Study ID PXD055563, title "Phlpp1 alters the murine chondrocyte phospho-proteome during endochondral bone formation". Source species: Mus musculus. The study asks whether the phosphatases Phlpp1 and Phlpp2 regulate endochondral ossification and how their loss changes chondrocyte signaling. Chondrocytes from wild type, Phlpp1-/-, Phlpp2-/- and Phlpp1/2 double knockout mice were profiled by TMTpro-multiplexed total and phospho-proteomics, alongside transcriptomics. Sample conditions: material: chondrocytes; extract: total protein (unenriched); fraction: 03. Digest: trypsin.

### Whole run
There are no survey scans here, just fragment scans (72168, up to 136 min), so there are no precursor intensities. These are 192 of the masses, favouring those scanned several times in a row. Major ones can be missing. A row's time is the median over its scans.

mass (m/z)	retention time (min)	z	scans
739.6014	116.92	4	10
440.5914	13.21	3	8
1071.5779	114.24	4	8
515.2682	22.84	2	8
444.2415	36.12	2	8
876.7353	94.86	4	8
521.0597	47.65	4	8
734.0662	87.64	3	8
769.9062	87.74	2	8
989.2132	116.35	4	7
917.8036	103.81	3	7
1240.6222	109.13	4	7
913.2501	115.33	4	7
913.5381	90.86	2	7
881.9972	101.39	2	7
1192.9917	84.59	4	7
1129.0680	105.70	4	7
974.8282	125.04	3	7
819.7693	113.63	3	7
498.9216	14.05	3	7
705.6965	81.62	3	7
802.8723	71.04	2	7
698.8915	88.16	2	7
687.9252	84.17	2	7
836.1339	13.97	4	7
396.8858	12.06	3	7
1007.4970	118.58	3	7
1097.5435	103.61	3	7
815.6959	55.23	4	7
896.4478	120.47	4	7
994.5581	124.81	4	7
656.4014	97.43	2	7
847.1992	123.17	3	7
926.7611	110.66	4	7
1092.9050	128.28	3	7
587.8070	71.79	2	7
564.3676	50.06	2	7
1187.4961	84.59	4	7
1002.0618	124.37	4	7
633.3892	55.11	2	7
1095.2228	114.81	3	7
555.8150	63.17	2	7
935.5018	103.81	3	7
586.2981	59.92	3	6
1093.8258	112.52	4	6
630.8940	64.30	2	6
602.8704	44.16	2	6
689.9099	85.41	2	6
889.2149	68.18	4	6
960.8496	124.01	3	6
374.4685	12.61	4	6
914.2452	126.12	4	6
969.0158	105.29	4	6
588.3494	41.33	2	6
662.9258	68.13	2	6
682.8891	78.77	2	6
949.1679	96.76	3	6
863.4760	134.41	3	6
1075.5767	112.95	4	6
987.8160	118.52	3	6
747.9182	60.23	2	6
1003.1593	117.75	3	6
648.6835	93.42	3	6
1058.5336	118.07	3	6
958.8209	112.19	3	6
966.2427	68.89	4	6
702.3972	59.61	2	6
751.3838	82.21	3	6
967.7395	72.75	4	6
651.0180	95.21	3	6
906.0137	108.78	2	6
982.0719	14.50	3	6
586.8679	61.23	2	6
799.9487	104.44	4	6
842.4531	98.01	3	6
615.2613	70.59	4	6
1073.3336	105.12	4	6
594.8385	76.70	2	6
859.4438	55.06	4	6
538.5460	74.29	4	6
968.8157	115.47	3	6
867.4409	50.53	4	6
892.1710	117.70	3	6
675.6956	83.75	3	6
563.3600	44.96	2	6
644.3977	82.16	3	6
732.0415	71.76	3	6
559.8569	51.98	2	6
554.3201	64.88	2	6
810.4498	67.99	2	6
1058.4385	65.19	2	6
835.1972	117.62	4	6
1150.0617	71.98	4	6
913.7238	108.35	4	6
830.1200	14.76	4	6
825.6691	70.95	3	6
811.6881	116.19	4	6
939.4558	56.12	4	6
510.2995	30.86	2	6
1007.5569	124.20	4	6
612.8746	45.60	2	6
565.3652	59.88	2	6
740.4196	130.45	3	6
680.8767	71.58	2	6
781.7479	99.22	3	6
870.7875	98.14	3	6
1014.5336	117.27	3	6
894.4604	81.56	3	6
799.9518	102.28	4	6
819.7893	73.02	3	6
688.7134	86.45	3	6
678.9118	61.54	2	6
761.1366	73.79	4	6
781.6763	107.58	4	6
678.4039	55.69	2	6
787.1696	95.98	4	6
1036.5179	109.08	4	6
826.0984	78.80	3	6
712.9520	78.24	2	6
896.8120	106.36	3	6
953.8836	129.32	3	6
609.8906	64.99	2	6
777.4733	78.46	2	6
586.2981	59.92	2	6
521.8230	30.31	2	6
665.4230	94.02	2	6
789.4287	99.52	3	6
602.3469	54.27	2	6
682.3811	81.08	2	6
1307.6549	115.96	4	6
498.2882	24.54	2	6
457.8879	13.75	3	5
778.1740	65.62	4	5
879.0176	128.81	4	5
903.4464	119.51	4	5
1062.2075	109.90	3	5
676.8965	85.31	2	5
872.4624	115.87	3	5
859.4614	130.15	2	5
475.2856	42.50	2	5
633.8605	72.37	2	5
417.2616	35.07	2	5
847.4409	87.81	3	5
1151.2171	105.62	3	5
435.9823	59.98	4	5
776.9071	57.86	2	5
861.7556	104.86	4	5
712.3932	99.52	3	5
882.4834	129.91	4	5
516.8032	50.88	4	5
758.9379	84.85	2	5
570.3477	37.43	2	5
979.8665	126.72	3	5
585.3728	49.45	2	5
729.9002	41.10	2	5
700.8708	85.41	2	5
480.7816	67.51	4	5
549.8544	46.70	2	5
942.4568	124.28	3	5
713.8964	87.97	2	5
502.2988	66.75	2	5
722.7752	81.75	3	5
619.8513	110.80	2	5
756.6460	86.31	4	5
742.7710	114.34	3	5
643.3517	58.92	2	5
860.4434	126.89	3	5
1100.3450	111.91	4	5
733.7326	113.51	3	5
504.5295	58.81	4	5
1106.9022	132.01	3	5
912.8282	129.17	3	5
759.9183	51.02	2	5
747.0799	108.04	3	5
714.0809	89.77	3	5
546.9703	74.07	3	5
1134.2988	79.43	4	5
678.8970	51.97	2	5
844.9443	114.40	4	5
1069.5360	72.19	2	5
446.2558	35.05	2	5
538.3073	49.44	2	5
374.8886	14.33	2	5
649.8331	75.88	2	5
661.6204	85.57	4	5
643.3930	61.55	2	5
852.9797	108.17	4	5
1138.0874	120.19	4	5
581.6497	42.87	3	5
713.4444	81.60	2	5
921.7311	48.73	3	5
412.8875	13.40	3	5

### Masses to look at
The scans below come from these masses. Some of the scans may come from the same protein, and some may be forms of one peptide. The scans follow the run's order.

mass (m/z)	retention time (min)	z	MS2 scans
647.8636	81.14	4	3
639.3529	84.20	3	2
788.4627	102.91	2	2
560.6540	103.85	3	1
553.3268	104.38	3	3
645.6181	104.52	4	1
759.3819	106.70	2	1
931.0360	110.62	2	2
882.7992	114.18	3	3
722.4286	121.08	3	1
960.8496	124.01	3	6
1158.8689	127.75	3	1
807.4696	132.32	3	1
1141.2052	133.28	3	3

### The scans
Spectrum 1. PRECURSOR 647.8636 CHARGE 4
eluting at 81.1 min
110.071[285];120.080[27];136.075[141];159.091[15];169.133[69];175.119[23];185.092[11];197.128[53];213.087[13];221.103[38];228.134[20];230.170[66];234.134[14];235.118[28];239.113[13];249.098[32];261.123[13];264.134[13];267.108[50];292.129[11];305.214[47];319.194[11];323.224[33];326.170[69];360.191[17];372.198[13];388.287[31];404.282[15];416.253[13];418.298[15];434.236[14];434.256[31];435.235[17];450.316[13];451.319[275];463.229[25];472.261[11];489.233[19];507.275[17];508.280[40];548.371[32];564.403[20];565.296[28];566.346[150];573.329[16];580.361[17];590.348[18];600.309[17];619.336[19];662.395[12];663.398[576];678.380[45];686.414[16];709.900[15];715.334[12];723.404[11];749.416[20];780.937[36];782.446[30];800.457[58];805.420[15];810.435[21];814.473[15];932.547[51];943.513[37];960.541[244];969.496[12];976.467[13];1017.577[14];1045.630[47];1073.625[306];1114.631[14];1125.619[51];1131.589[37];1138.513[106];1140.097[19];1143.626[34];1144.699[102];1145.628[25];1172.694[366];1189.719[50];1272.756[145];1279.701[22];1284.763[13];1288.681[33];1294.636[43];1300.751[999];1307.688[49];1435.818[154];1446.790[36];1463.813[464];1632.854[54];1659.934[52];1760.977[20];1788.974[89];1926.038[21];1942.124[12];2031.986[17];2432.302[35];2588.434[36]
Leading candidate: (+304.21)-RELQELVQYPVEHPDK(+304.21)
Probability correct: 99%
Protein: Transitional endoplasmic reticulum ATPase (Vcp, Q01853)
Fragment matches: {"H immonium": 110.071, "Y immonium": 136.075, "PV-CO internal": 169.133, "PD-CO internal": 185.092, "PV internal": 197.128, "PD internal": 213.087, "VQ internal": 228.134, "HP internal": 235.118, "EH-CO internal": 239.113, "EH-H2O internal": 249.098, "YP internal": 261.123, "QY-CO internal": 264.134, "EH internal": 267.108, "QY internal": 292.129, "cleaved tag": 305.214, "PVE internal": 326.170, "YPV internal": 360.191, "b4++": 416.253, "y1": 451.319, "PVEH internal": 463.229, "b5-NH3++": 472.261, "YPVE internal": 489.233, "y2": 566.346, "b2-NH3": 573.329, "y3": 663.398, "b3-NH3": 686.414, "b9-H2O++": 723.404, "b10++": 780.937, "y4-H2O": 782.446, "y4": 800.457, "b4-NH3": 814.473, "a5": 932.547, "b5": 960.541, "a6": 1045.630, "b6": 1073.625, "y7": 1125.619, "a7": 1144.699, "b7": 1172.694, "a8": 1272.756, "y8": 1288.681, "b8": 1300.751, "a9": 1435.818, "b9-NH3": 1446.790, "b9": 1463.813, "b11": 1659.934, "a12": 1760.977, "b12": 1788.974, "b13": 1926.038, "prec": 2588.434}

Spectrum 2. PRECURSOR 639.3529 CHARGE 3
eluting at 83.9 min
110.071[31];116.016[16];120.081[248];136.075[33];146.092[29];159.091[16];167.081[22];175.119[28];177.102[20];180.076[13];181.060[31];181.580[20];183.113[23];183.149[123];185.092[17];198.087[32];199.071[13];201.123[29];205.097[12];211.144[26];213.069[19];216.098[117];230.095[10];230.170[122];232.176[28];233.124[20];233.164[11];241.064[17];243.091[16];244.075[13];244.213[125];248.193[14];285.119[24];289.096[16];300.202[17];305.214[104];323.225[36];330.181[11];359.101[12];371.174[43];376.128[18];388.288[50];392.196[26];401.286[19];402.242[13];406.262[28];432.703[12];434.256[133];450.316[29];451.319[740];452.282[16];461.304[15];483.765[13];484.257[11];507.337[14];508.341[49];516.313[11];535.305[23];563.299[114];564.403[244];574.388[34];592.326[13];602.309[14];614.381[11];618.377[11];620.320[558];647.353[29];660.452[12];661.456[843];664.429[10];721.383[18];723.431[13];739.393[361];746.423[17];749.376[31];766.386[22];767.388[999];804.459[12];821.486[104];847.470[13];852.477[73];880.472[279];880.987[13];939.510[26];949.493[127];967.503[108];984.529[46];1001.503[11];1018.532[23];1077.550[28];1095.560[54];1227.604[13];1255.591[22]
Leading candidate: (+304.21)-EEGFLSQC(+57.02)PIK(+304.21)
Probability correct: 99%
Protein: Ectonucleotide pyrophosphatase/phosphodiesterase family member 1 (Enpp1, P06802)
Fragment matches: {"F immonium": 120.081, "GF-CO internal": 177.102, "LS-H2O internal": 183.113, "PI-CO internal": 183.149, "SQ-H2O internal": 198.087, "LS internal": 201.123, "GF internal": 205.097, "PI internal": 211.144, "SQ internal": 216.098, "QC(+57.02) internal": 289.096, "cleaved tag": 305.214, "C(+57.02)PI internal": 371.174, "SQC(+57.02) internal": 376.128, "a1": 406.262, "b1": 434.256, "y1": 451.319, "a2": 535.305, "b2": 563.299, "y2": 564.403, "a3": 592.326, "b3-H2O": 602.309, "b3": 620.320, "y3": 661.456, "a4": 739.393, "b4-H2O": 749.376, "b4": 767.388, "y4-NH3": 804.459, "y4": 821.486, "a5": 852.477, "b5": 880.472, "a6": 939.510, "b6-H2O": 949.493, "b6": 967.503, "b7-H2O": 1077.550, "b7": 1095.560, "a8": 1227.604, "b8": 1255.591}

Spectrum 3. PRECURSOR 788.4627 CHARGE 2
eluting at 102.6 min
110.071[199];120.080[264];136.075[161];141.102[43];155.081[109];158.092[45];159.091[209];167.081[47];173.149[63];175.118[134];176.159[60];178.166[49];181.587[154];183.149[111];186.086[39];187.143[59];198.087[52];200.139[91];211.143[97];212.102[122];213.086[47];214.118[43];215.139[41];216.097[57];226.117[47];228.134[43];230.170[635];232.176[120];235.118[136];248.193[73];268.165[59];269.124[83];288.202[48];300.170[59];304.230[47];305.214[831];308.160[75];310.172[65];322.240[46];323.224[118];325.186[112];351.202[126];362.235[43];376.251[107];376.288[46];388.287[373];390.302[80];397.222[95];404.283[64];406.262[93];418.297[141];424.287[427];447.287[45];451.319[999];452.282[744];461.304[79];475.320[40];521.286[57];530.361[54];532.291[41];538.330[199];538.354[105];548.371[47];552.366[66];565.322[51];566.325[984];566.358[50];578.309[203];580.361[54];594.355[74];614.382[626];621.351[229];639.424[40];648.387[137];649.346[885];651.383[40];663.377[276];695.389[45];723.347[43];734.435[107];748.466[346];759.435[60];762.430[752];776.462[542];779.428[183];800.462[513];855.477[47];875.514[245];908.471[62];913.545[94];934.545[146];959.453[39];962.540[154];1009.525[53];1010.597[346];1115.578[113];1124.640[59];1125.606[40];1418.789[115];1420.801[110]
Leading candidate: (+304.21)-FNPLWYK(+304.21)
Probability correct: 99%
Protein: Ectonucleotide pyrophosphatase/phosphodiesterase family member 1 (Enpp1, P06802)
Fragment matches: {"F immonium": 120.080, "Y immonium": 136.075, "W immonium": 159.091, "cleaved tag": 305.214, "NPL internal": 325.186, "PLW internal": 397.222, "a1": 424.287, "y1": 451.319, "b1": 452.282, "a2": 538.330, "b2": 566.325, "y2": 614.382, "b3": 663.377, "a4": 748.466, "b4-NH3": 759.435, "b4": 776.462, "y3": 800.462, "y4": 913.545, "a5": 934.545, "b5": 962.540, "y5": 1010.597, "y6": 1124.640, "b6": 1125.606}
Another precursor seems to contribute: (+304.21)-TDGALLVNAM(+15.99)FFK(+304.21)PHWDEK(+304.21), 4+, precursor 787.68. Ions: b2 521.286, b3 578.309, y2 580.361, b4 649.346, y3 695.389, b5 762.430, b6 875.514, y6 1115.578

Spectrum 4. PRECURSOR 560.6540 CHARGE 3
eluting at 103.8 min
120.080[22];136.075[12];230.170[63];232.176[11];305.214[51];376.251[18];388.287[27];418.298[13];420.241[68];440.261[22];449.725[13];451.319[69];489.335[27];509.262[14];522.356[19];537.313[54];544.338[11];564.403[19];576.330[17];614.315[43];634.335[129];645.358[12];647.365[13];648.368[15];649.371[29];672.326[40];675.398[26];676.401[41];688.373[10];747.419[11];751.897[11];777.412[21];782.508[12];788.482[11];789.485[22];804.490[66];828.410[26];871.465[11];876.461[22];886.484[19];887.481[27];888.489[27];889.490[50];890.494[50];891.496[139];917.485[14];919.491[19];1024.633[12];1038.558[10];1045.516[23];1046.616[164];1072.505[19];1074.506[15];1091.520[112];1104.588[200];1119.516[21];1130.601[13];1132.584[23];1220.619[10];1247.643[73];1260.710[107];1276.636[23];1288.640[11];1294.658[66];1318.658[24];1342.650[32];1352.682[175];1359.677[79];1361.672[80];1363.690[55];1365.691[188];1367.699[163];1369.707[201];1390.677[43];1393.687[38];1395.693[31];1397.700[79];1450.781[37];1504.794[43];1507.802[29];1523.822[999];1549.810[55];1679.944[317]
Leading candidate: (+304.21)-DVDLEFLAK(+304.21), carrying a sodium ion in place of a proton (+21.982 Da) at an undetermined site
Probability correct: 40%
Protein: Transitional endoplasmic reticulum ATPase (Vcp, Q01853), if the peptide is right
Fragment matches: {"F immonium": 120.080, "cleaved tag": 305.214, "b1": 420.241, "y1": 451.319, "y2": 522.356, "b3": 634.335, "b4": 747.419, "y4": 782.508, "b6": 1045.516, "y6": 1046.616, "y8": 1260.710, "prec": 1679.944}

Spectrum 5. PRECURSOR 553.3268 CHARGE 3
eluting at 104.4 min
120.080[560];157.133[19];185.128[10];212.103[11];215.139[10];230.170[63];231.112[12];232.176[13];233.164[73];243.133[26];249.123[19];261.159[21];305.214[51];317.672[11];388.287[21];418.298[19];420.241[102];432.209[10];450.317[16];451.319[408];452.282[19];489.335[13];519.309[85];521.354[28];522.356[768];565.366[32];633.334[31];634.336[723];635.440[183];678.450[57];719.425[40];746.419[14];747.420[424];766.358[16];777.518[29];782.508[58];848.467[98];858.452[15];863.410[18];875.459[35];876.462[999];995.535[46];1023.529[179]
Leading candidate: (+304.21)-DVDLEFLAK(+304.21)
Probability correct: 99%
Protein: Transitional endoplasmic reticulum ATPase (Vcp, Q01853)
Fragment matches: {"F immonium": 120.080, "LA-CO internal": 157.133, "LA internal": 185.128, "LE-CO internal": 215.139, "FL-CO internal": 233.164, "LE internal": 243.133, "FL internal": 261.159, "cleaved tag": 305.214, "b1": 420.241, "y1": 451.319, "b2": 519.309, "y2": 522.356, "b3": 634.336, "y3": 635.440, "a4": 719.425, "b4": 747.420, "y4": 782.508, "a5": 848.467, "b5-H2O": 858.452, "b5": 876.462, "a6": 995.535, "b6": 1023.529}

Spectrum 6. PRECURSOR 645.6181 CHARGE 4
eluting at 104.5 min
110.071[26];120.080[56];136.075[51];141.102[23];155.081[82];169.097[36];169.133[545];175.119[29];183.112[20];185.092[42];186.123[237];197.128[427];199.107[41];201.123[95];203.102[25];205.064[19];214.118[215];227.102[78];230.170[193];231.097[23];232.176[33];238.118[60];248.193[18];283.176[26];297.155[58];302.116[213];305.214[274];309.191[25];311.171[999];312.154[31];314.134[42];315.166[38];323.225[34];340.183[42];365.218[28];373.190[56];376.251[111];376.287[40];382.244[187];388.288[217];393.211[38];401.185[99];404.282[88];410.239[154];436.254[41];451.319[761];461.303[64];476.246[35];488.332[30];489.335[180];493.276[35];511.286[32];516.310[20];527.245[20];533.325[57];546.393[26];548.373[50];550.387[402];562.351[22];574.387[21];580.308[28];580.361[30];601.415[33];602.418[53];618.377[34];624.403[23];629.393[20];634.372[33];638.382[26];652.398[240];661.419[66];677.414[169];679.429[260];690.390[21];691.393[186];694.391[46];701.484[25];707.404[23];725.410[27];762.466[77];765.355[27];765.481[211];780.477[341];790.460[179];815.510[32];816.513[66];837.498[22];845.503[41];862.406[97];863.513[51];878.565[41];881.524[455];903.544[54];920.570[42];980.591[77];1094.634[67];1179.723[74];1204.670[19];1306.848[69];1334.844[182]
Leading candidate: unassigned

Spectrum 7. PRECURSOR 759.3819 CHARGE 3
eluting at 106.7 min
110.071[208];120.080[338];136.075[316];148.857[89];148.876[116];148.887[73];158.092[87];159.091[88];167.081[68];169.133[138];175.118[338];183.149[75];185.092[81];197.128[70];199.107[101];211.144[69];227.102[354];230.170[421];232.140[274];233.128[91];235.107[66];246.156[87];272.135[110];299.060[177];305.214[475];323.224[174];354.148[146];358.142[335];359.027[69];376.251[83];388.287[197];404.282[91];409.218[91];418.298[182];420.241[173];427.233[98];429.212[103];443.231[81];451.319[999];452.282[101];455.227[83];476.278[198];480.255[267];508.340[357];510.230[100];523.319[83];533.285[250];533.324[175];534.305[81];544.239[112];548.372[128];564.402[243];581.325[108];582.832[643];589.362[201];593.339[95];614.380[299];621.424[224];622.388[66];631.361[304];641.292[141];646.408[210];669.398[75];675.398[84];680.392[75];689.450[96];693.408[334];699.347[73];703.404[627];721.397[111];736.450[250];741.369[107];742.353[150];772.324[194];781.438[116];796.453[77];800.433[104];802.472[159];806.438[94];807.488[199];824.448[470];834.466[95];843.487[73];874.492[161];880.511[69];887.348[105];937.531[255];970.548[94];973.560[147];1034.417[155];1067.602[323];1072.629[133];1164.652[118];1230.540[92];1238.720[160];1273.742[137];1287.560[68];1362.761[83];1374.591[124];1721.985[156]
Leading candidate: (+304.21)-NGINVVSGPVFDFDYDGR at M+1
Probability correct: 99%
Protein: Ectonucleotide pyrophosphatase/phosphodiesterase family member 1 (Enpp1, P06802)
Fragment matches: {"F immonium": 120.080, "Y immonium": 136.075, "y1-NH3": 158.092, "y1": 175.118, "y2": 232.140, "cleaved tag": 305.214, "b2": 476.278, "y4": 510.230, "b3": 589.362, "b4": 703.404, "y6": 772.324, "b5": 802.472, "y7": 887.348, "y8": 1034.417, "y10": 1230.540, "y11": 1287.560, "y12": 1374.591}

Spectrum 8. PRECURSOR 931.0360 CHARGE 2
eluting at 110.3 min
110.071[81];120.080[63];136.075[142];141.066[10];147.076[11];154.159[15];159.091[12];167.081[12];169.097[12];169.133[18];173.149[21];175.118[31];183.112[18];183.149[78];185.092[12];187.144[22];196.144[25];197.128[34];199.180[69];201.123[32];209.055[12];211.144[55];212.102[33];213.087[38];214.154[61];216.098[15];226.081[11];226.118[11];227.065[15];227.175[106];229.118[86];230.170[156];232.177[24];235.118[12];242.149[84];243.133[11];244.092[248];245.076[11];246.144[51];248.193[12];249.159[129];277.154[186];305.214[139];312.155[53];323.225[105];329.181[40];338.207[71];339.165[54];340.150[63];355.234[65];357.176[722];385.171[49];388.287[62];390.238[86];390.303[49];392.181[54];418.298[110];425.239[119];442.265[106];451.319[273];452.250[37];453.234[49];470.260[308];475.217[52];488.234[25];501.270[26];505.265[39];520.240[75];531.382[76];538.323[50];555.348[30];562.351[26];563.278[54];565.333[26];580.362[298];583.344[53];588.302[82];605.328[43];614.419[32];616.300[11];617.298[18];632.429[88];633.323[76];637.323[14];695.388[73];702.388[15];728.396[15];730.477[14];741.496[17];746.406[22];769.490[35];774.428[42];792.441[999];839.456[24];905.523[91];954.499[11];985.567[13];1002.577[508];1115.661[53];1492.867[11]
Leading candidate: LDQLIYIPLPDEK(+304.21)
Probability correct: 99%
Protein: Transitional endoplasmic reticulum ATPase (Vcp, Q01853)
Fragment matches: {"Y immonium": 136.075, "IP-CO internal": 183.149, "PD-CO internal": 185.092, "LI-CO internal": 199.180, "a2": 201.123, "IP internal": 211.144, "PD internal": 213.087, "QL-CO internal": 214.154, "DQ-CO internal": 216.098, "DE-H2O internal": 227.065, "LI internal": 227.175, "b2": 229.118, "QL internal": 242.149, "DQ internal": 244.092, "DE internal": 245.076, "IY-CO internal": 249.159, "IY internal": 277.154, "cleaved tag": 305.214, "a3": 329.181, "b3-H2O": 339.165, "b3-NH3": 340.150, "QLI internal": 355.234, "b3": 357.176, "LIY internal": 390.238, "a4": 442.265, "y1": 451.319, "b4-H2O": 452.250, "b4-NH3": 453.234, "b4": 470.260, "a5": 555.348, "y2-H2O": 562.351, "b5-H2O": 565.333, "y2": 580.362, "b5": 583.344, "y3": 695.388, "b6-H2O": 728.396, "b6": 746.406, "y4-H2O": 774.428, "y4": 792.441, "y5": 905.523, "y6": 1002.577, "y7": 1115.661}

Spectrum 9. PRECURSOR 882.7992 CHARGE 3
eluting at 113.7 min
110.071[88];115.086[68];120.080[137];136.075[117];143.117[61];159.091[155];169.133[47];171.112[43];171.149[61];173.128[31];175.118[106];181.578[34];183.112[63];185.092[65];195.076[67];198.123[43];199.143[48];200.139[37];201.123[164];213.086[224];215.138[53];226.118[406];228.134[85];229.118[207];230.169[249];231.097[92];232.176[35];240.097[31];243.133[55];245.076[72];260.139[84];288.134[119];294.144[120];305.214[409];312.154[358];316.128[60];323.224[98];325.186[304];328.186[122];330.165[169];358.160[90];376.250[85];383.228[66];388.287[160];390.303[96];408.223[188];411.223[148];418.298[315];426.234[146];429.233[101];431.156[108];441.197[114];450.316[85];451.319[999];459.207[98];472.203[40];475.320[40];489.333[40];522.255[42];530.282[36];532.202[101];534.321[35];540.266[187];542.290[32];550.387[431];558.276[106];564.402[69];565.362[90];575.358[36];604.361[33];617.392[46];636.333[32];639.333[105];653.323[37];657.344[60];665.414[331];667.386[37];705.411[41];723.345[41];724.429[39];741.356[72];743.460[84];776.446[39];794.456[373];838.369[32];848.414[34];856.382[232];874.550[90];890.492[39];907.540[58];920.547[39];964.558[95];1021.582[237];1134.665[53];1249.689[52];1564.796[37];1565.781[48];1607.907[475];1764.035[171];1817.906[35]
Leading candidate: ETVVEVPQVTWEDIGGLEDVK(+304.21)
Probability correct: 99%
Protein: Transitional endoplasmic reticulum ATPase (Vcp, Q01853)
Fragment matches: {"W immonium": 159.091, "b2-H2O": 213.086, "IGG internal": 228.134, "b2": 231.097, "cleaved tag": 305.214, "b3-H2O": 312.154, "VPQ internal": 325.186, "VVE internal": 328.186, "b3": 330.165, "EDI internal": 358.160, "b4-H2O": 411.223, "PQVT internal": 426.234, "b4": 429.233, "WED internal": 431.156, "y1": 451.319, "a5": 530.282, "TWED internal": 532.202, "b5-H2O": 540.266, "y2": 550.387, "b5": 558.276, "b6-H2O": 639.333, "b6": 657.344, "y3": 665.414, "PQVTWE internal": 741.356, "y4-H2O": 776.446, "y4": 794.456, "y5": 907.540, "y6": 964.558, "y7": 1021.582, "y8": 1134.665, "y9": 1249.689}

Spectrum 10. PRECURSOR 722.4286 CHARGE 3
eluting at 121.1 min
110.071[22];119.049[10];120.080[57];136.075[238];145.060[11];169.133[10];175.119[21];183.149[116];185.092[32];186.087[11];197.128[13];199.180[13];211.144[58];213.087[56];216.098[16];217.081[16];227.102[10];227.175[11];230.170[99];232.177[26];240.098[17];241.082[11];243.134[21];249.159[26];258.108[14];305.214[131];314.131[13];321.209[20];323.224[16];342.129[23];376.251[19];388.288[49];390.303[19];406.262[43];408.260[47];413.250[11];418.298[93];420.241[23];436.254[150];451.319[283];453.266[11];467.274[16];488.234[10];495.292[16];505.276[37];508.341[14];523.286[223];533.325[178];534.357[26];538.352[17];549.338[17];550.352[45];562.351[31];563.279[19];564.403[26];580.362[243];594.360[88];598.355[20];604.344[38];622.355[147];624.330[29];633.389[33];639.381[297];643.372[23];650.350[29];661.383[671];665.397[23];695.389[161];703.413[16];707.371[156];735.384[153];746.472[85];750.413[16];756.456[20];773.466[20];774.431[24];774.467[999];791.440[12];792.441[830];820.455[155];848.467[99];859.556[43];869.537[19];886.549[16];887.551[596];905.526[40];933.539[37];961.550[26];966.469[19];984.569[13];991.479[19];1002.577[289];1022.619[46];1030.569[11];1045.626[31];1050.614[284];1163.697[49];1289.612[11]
Relative to scan 8, this peptide measures about 304.21 Da heavier. Recurring here: scan 8's y1, y2, y3, y4, y5 and y6. Shifted by that mass: that scan's b2 to 533.325, b3 to 661.383, b4 to 774.467, b5 to 887.551, b6 to 1050.614.
Leading candidate: (+304.21)-LDQLIYIPLPDEK(+304.21)
Probability correct: 99%
Protein: Transitional endoplasmic reticulum ATPase (Vcp, Q01853)
Fragment matches: {"Y immonium": 136.075, "IP-CO internal": 183.149, "PD-CO internal": 185.092, "LI-CO internal": 199.180, "IP internal": 211.144, "PD internal": 213.087, "LI internal": 227.175, "cleaved tag": 305.214, "PDE internal": 342.129, "a1": 390.303, "b1": 418.298, "y1": 451.319, "y5++": 453.266, "b2": 533.325, "y2-H2O": 562.351, "y2": 580.362, "a3": 633.389, "b3-H2O": 643.372, "b3": 661.383, "y3": 695.389, "a4": 746.472, "b4-H2O": 756.456, "y4-H2O": 774.431, "b4": 774.467, "y4": 792.441, "a5": 859.556, "b5-H2O": 869.537, "b5": 887.551, "y5": 905.526, "y6-H2O": 984.569, "y6": 1002.577, "a6": 1022.619, "b6": 1050.614, "b7": 1163.697}

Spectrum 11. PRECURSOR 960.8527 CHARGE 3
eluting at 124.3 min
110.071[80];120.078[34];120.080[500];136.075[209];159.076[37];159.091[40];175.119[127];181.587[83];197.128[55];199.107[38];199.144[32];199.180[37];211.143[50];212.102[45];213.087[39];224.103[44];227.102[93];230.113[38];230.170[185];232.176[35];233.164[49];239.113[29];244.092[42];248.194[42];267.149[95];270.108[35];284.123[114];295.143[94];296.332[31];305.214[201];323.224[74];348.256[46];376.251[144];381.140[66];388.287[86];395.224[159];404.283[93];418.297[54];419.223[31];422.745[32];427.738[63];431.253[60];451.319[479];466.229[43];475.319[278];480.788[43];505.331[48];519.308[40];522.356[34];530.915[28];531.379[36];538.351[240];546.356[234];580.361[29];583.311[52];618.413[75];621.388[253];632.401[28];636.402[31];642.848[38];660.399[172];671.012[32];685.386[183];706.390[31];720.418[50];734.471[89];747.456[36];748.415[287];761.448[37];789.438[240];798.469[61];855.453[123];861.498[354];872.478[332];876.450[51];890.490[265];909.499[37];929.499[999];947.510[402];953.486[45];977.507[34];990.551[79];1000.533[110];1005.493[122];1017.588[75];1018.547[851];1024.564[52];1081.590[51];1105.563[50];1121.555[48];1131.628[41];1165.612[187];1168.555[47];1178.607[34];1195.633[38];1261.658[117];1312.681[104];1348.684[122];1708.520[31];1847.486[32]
Leading candidate: (+304.21)-AVANETGAFFFLINGPEIM(+15.99)SK(+304.21)
Probability correct: 99%
Protein: Transitional endoplasmic reticulum ATPase (Vcp, Q01853)
Fragment matches: {"F immonium": 120.080, "TG internal": 159.076, "PE-CO internal": 199.107, "TGA-H2O internal": 212.102, "PE internal": 227.102, "TGA internal": 230.113, "NE internal": 244.092, "FF-CO internal": 267.149, "GPE internal": 284.123, "FF internal": 295.143, "cleaved tag": 305.214, "a1": 348.256, "b1": 376.251, "y1": 451.319, "b2": 475.319, "y2": 538.351, "b3": 546.356, "y3-CH4SO": 621.388, "a4": 632.401, "b4": 660.399, "y3": 685.386, "y4-CH4SO": 734.471, "a5": 761.448, "b5": 789.438, "y4": 798.469, "b6-H2O": 872.478, "b6": 890.490, "y5-H2O": 909.499, "b7-H2O": 929.499, "b7": 947.510, "a8": 990.551, "b8-H2O": 1000.533, "y7-CH4SO": 1017.588, "b8": 1018.547, "y6": 1024.564, "y7": 1081.590, "y8-CH4SO": 1131.628, "b9": 1165.612, "y8-NH3": 1178.607, "y8": 1195.633, "b10": 1312.681}

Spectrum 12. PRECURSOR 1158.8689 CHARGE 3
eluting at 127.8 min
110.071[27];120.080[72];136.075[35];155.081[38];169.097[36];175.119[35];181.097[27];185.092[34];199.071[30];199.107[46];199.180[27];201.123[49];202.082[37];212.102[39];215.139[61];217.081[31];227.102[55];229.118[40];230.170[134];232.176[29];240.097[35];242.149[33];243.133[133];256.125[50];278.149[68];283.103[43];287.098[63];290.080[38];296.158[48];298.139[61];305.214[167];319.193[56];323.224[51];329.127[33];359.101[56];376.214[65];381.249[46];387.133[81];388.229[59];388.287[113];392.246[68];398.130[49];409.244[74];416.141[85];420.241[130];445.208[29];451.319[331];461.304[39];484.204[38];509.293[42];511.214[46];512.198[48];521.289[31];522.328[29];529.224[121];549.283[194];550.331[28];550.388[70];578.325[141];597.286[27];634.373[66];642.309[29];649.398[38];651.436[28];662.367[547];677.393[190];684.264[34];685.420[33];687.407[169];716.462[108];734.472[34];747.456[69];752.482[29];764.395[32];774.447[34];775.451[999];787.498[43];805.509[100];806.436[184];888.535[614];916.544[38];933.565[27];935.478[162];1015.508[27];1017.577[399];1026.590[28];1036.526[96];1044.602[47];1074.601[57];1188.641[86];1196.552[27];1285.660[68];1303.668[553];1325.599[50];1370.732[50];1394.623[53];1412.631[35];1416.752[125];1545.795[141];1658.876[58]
Leading candidate: (+304.21)-SWVEETC(+57.02)ESIDTPEC(+57.02)PAEFESPPTLLF
Probability correct: 90%
Protein: Ectonucleotide pyrophosphatase/phosphodiesterase family member 1 (Enpp1, P06802)
Fragment matches: {"F immonium": 120.080, "cleaved tag": 305.214, "b1": 392.246, "a2": 550.331, "b2": 578.325, "a3": 649.398, "b3": 677.393, "y6": 687.407, "b4": 806.436, "b5": 935.478, "b6": 1036.526, "b7": 1196.552, "b8": 1325.599, "b9-H2O": 1394.623, "b9": 1412.631}

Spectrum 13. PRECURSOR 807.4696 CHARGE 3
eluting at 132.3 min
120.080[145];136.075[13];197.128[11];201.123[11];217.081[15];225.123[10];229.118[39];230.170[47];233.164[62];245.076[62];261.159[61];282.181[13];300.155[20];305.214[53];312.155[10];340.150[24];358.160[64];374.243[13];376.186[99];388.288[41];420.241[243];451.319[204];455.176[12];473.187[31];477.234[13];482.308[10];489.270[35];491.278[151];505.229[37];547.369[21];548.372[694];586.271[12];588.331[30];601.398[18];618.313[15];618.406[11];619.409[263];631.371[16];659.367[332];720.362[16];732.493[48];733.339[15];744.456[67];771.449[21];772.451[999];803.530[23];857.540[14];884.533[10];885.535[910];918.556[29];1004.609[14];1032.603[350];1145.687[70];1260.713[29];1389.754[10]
Leading candidate: (+304.21)-N(+0.98)APAIIFIDELDAIAPK(+304.21)
Probability correct: 99%
Protein: Transitional endoplasmic reticulum ATPase (Vcp, Q01853)
Fragment matches: {"F immonium": 120.080, "ID-CO internal": 201.123, "DE-CO internal": 217.081, "ID internal": 229.118, "IF-CO internal": 233.164, "DE internal": 245.076, "IF internal": 261.159, "PAI internal": 282.181, "LDA internal": 300.155, "cleaved tag": 305.214, "IDE-H2O internal": 340.150, "IDE internal": 358.160, "IIF internal": 374.243, "FID internal": 376.186, "b1": 420.241, "y1": 451.319, "DELD internal": 473.187, "IFID internal": 489.270, "b2": 491.278, "FIDE internal": 505.229, "y2": 548.372, "b3": 588.331, "y3-H2O": 601.398, "y3": 619.409, "a4": 631.371, "b4": 659.367, "y4": 732.493, "a5": 744.456, "b5": 772.451, "y5": 803.530, "a6": 857.540, "b6": 885.535, "y6": 918.556, "a7": 1004.609, "b7": 1032.603, "b8": 1145.687, "b9": 1260.713, "b10": 1389.754}

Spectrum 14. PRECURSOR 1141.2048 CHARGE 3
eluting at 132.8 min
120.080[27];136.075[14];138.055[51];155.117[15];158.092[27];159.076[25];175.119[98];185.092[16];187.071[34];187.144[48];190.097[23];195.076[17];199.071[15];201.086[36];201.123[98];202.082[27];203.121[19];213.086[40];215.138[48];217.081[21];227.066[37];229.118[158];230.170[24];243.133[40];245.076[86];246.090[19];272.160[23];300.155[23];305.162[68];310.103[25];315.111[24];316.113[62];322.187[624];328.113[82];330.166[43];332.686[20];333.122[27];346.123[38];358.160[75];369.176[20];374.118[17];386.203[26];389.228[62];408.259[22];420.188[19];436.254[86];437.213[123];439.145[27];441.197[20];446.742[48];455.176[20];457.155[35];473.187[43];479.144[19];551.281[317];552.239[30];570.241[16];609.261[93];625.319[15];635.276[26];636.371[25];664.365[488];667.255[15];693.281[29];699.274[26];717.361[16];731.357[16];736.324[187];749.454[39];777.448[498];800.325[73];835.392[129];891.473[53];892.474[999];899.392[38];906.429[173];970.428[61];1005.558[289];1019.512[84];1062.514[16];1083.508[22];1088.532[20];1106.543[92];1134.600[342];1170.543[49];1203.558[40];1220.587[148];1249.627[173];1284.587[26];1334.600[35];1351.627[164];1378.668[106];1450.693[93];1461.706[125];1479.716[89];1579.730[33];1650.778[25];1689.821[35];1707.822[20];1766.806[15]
Leading candidate: (+304.21)-MDLIDLEDETIDAEVMNSLAVTM(+15.99)DDFR
Probability correct: 99%
Protein: Transitional endoplasmic reticulum ATPase (Vcp, Q01853)
Fragment matches: {"F immonium": 120.080, "y1-NH3": 158.092, "DA-CO internal": 159.076, "y1": 175.119, "DA internal": 187.071, "TI-CO internal": 187.144, "AE internal": 201.086, "SL internal": 201.123, "NS internal": 202.082, "TI internal": 215.138, "ED-CO internal": 217.081, "ED-H2O internal": 227.066, "DL internal": 229.118, "LE internal": 243.133, "ED internal": 245.076, "MN internal": 246.090, "SLA internal": 272.160, "IDA internal": 300.155, "y2-NH3": 305.162, "MNS-H2O internal": 315.111, "DAE internal": 316.113, "y2": 322.187, "DET-H2O internal": 328.113, "TID internal": 330.166, "MNS internal": 333.122, "DET internal": 346.123, "DLE internal": 358.160, "EDE internal": 374.118, "NSLA internal": 386.203, "a1": 408.259, "y3-NH3": 420.188, "b1": 436.254, "y3": 437.213, "y7-H2O++": 441.197, "DLED internal": 473.187, "TM(+15.99)DD internal": 479.144, "b2": 551.281, "y4": 552.239, "y5-CH4SO": 635.276, "a3": 636.371, "b3": 664.365, "y5": 699.274, "y6-CH4SO": 736.324, "a4": 749.454, "b4": 777.448, "y6": 800.325, "y7-CH4SO": 835.392, "b5": 892.474, "y7": 899.392, "y8-CH4SO": 906.429, "y8": 970.428, "b6": 1005.558, "y9-CH4SO": 1019.512, "y9": 1083.508, "y10-CH4SO": 1106.543, "b7": 1134.600, "y10": 1170.543, "y11-CH4SO": 1220.587, "b8": 1249.627, "y11": 1284.587, "y12-CH4SO": 1351.627, "b9": 1378.668, "y13-CH4SO": 1450.693, "b10-H2O": 1461.706, "b10": 1479.716, "y14-CH4SO": 1579.730, "y15-CH4SO": 1650.778, "b12-H2O": 1689.821, "b12": 1707.822}

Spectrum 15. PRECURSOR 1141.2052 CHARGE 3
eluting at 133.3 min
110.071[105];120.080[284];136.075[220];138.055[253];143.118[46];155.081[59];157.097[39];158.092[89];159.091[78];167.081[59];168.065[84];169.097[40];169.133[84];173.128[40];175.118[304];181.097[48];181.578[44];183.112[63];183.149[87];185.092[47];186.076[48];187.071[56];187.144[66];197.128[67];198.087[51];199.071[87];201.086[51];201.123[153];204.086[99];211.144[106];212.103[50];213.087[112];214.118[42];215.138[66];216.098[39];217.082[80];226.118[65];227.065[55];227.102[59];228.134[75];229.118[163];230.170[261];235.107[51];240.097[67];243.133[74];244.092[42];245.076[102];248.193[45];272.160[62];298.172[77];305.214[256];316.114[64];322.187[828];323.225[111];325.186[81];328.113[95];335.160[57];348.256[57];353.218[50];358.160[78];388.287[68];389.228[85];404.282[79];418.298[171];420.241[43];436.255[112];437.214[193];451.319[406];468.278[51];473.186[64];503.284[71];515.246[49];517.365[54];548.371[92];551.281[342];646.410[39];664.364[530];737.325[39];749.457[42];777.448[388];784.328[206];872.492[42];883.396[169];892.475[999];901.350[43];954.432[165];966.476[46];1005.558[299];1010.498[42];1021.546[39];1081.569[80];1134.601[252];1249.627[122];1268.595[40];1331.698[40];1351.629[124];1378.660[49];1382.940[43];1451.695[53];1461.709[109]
Same precursor as scan 14. A modification may sit on another residue here, which would move the fragments between the two sites. Shared peaks include scan 14's b5, b6, b7, b8, b9, y1, y2 and y3.
Leading candidate: (+304.21)-MDLIDLEDETIDAEVM(+15.99)NSLAVTMDDFR
Probability correct: 99%
Protein: Transitional endoplasmic reticulum ATPase (Vcp, Q01853)
Fragment matches: {"F immonium": 120.080, "y1-NH3": 158.092, "SL-CO internal": 173.128, "y1": 175.118, "SL-H2O internal": 183.112, "DA internal": 187.071, "TI-CO internal": 187.144, "TI-H2O internal": 197.128, "AE internal": 201.086, "SL internal": 201.123, "TI internal": 215.138, "ED-CO internal": 217.082, "ED-H2O internal": 227.065, "DL internal": 229.118, "LE internal": 243.133, "ED internal": 245.076, "SLA internal": 272.160, "cleaved tag": 305.214, "DAE internal": 316.114, "y2": 322.187, "DLE internal": 358.160, "b1": 436.255, "y3": 437.214, "DLED internal": 473.186, "b2": 551.281, "b3": 664.364, "a4": 749.457, "b4": 777.448, "y6": 784.328, "y7": 883.396, "b5": 892.475, "y8": 954.432, "b6": 1005.558, "b7": 1134.601, "b8": 1249.627, "y11": 1268.595, "y12-CH4SO": 1351.629, "b9": 1378.660, "b10-H2O": 1461.709}

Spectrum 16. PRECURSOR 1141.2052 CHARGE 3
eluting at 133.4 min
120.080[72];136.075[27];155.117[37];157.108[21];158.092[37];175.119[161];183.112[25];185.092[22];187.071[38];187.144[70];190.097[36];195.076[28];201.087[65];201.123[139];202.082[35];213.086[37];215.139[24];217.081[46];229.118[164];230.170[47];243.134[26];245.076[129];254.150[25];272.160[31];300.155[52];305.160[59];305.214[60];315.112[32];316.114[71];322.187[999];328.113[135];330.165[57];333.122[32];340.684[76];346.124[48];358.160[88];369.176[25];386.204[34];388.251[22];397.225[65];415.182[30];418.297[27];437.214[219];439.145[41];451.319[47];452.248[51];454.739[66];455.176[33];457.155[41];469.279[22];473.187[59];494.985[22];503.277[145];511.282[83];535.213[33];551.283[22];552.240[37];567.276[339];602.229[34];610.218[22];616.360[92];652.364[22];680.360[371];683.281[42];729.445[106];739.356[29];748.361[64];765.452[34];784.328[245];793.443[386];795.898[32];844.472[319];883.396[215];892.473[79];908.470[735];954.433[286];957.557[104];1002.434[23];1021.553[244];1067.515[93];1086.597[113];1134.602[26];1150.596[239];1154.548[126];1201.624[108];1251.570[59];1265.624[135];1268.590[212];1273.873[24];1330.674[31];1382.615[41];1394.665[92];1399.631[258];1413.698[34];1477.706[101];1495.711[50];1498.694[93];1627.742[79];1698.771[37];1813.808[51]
Same precursor as scan 15 and at about the same time. A modification may sit on another residue here, which would move the fragments between the two sites. Recurring here: scan 15's y1, y2, y3, y6, y7, y8 and y11.
Leading candidate: (+304.21)-M(+15.99)DLIDLEDETIDAEVMNSLAVTMDDFR
Probability correct: 99%
Protein: Transitional endoplasmic reticulum ATPase (Vcp, Q01853)
Fragment matches: {"F immonium": 120.080, "y1-H2O": 157.108, "y1-NH3": 158.092, "y1": 175.119, "SL-H2O internal": 183.112, "DA internal": 187.071, "TI-CO internal": 187.144, "AE internal": 201.087, "SL internal": 201.123, "NS internal": 202.082, "TI internal": 215.139, "ED-CO internal": 217.081, "DL internal": 229.118, "LE internal": 243.134, "ED internal": 245.076, "SLA-H2O internal": 254.150, "SLA internal": 272.160, "IDA internal": 300.155, "y2-NH3": 305.160, "cleaved tag": 305.214, "MNS-H2O internal": 315.112, "DAE internal": 316.114, "y2": 322.187, "DET-H2O internal": 328.113, "TID internal": 330.165, "MNS internal": 333.122, "DET internal": 346.124, "DLE internal": 358.160, "NSLA internal": 386.204, "DAEV internal": 415.182, "y3": 437.214, "b1": 452.248, "DLED internal": 473.187, "b2-CH4SO": 503.277, "y4-NH3": 535.213, "y4": 552.240, "b2": 567.276, "b3-CH4SO": 616.360, "a3": 652.364, "b3": 680.360, "y5": 683.281, "b4-CH4SO": 729.445, "a4": 765.452, "y6": 784.328, "b4": 793.443, "b5-CH4SO": 844.472, "y7": 883.396, "b5": 908.470, "y8": 954.433, "b6-CH4SO": 957.557, "b6": 1021.553, "y9": 1067.515, "b7-CH4SO": 1086.597, "b7": 1150.596, "y10": 1154.548, "b8-CH4SO": 1201.624, "y11-NH3": 1251.570, "b8": 1265.624, "y11": 1268.590, "b9-CH4SO": 1330.674, "y12-NH3": 1382.615, "b9": 1394.665, "y12": 1399.631, "b10-H2O": 1477.706, "b10": 1495.711, "y13": 1498.694, "y14": 1627.742, "y15": 1698.771, "y16": 1813.808}

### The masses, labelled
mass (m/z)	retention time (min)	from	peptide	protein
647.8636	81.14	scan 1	(+304.21)-RELQELVQYPVEHPDK(+304.21)	Vcp
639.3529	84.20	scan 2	(+304.21)-EEGFLSQC(+57.02)PIK(+304.21)	Enpp1
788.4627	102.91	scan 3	(+304.21)-FNPLWYK(+304.21)	Enpp1
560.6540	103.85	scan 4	(+304.21)-DVDLEFLAK(+304.21) and a sodium ion in place of a proton (+21.982 Da), position not fixed by the fragments (only a guess)	Vcp, if the peptide is right
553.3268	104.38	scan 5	(+304.21)-DVDLEFLAK(+304.21)	Vcp
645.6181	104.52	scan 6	not assigned	-
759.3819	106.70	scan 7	(+304.21)-NGINVVSGPVFDFDYDGR at M+1	Enpp1
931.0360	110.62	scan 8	LDQLIYIPLPDEK(+304.21)	Vcp
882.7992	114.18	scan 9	ETVVEVPQVTWEDIGGLEDVK(+304.21)	Vcp
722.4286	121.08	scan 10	(+304.21)-LDQLIYIPLPDEK(+304.21)	Vcp
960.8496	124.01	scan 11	(+304.21)-AVANETGAFFFLINGPEIM(+15.99)SK(+304.21)	Vcp
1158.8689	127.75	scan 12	(+304.21)-SWVEETC(+57.02)ESIDTPEC(+57.02)PAEFESPPTLLF	Enpp1
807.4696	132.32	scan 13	(+304.21)-N(+0.98)APAIIFIDELDAIAPK(+304.21)	Vcp
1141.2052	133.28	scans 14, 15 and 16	(+304.21)-M(+15.99)DLIDLEDETIDAEVMNSLAVTMDDFR	Vcp

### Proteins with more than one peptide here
- Scans 1, 5, 8, 9, 10, 11, 13, 14, 15 and 16: 7 peptides of Transitional endoplasmic reticulum ATPase (Vcp, Q01853). These scans cover residues 257-277, 296-312, 427-453, 466-502, 639-651 and 669-677 of its 806 residues. Scan 4 may belong here too.
- Scans 2, 3, 7 and 12: 4 peptides of Ectonucleotide pyrophosphatase/phosphodiesterase family member 1 (Enpp1, P06802). These scans cover residues 171-197, 278-284, 589-599 and 770-787 of its 906 residues.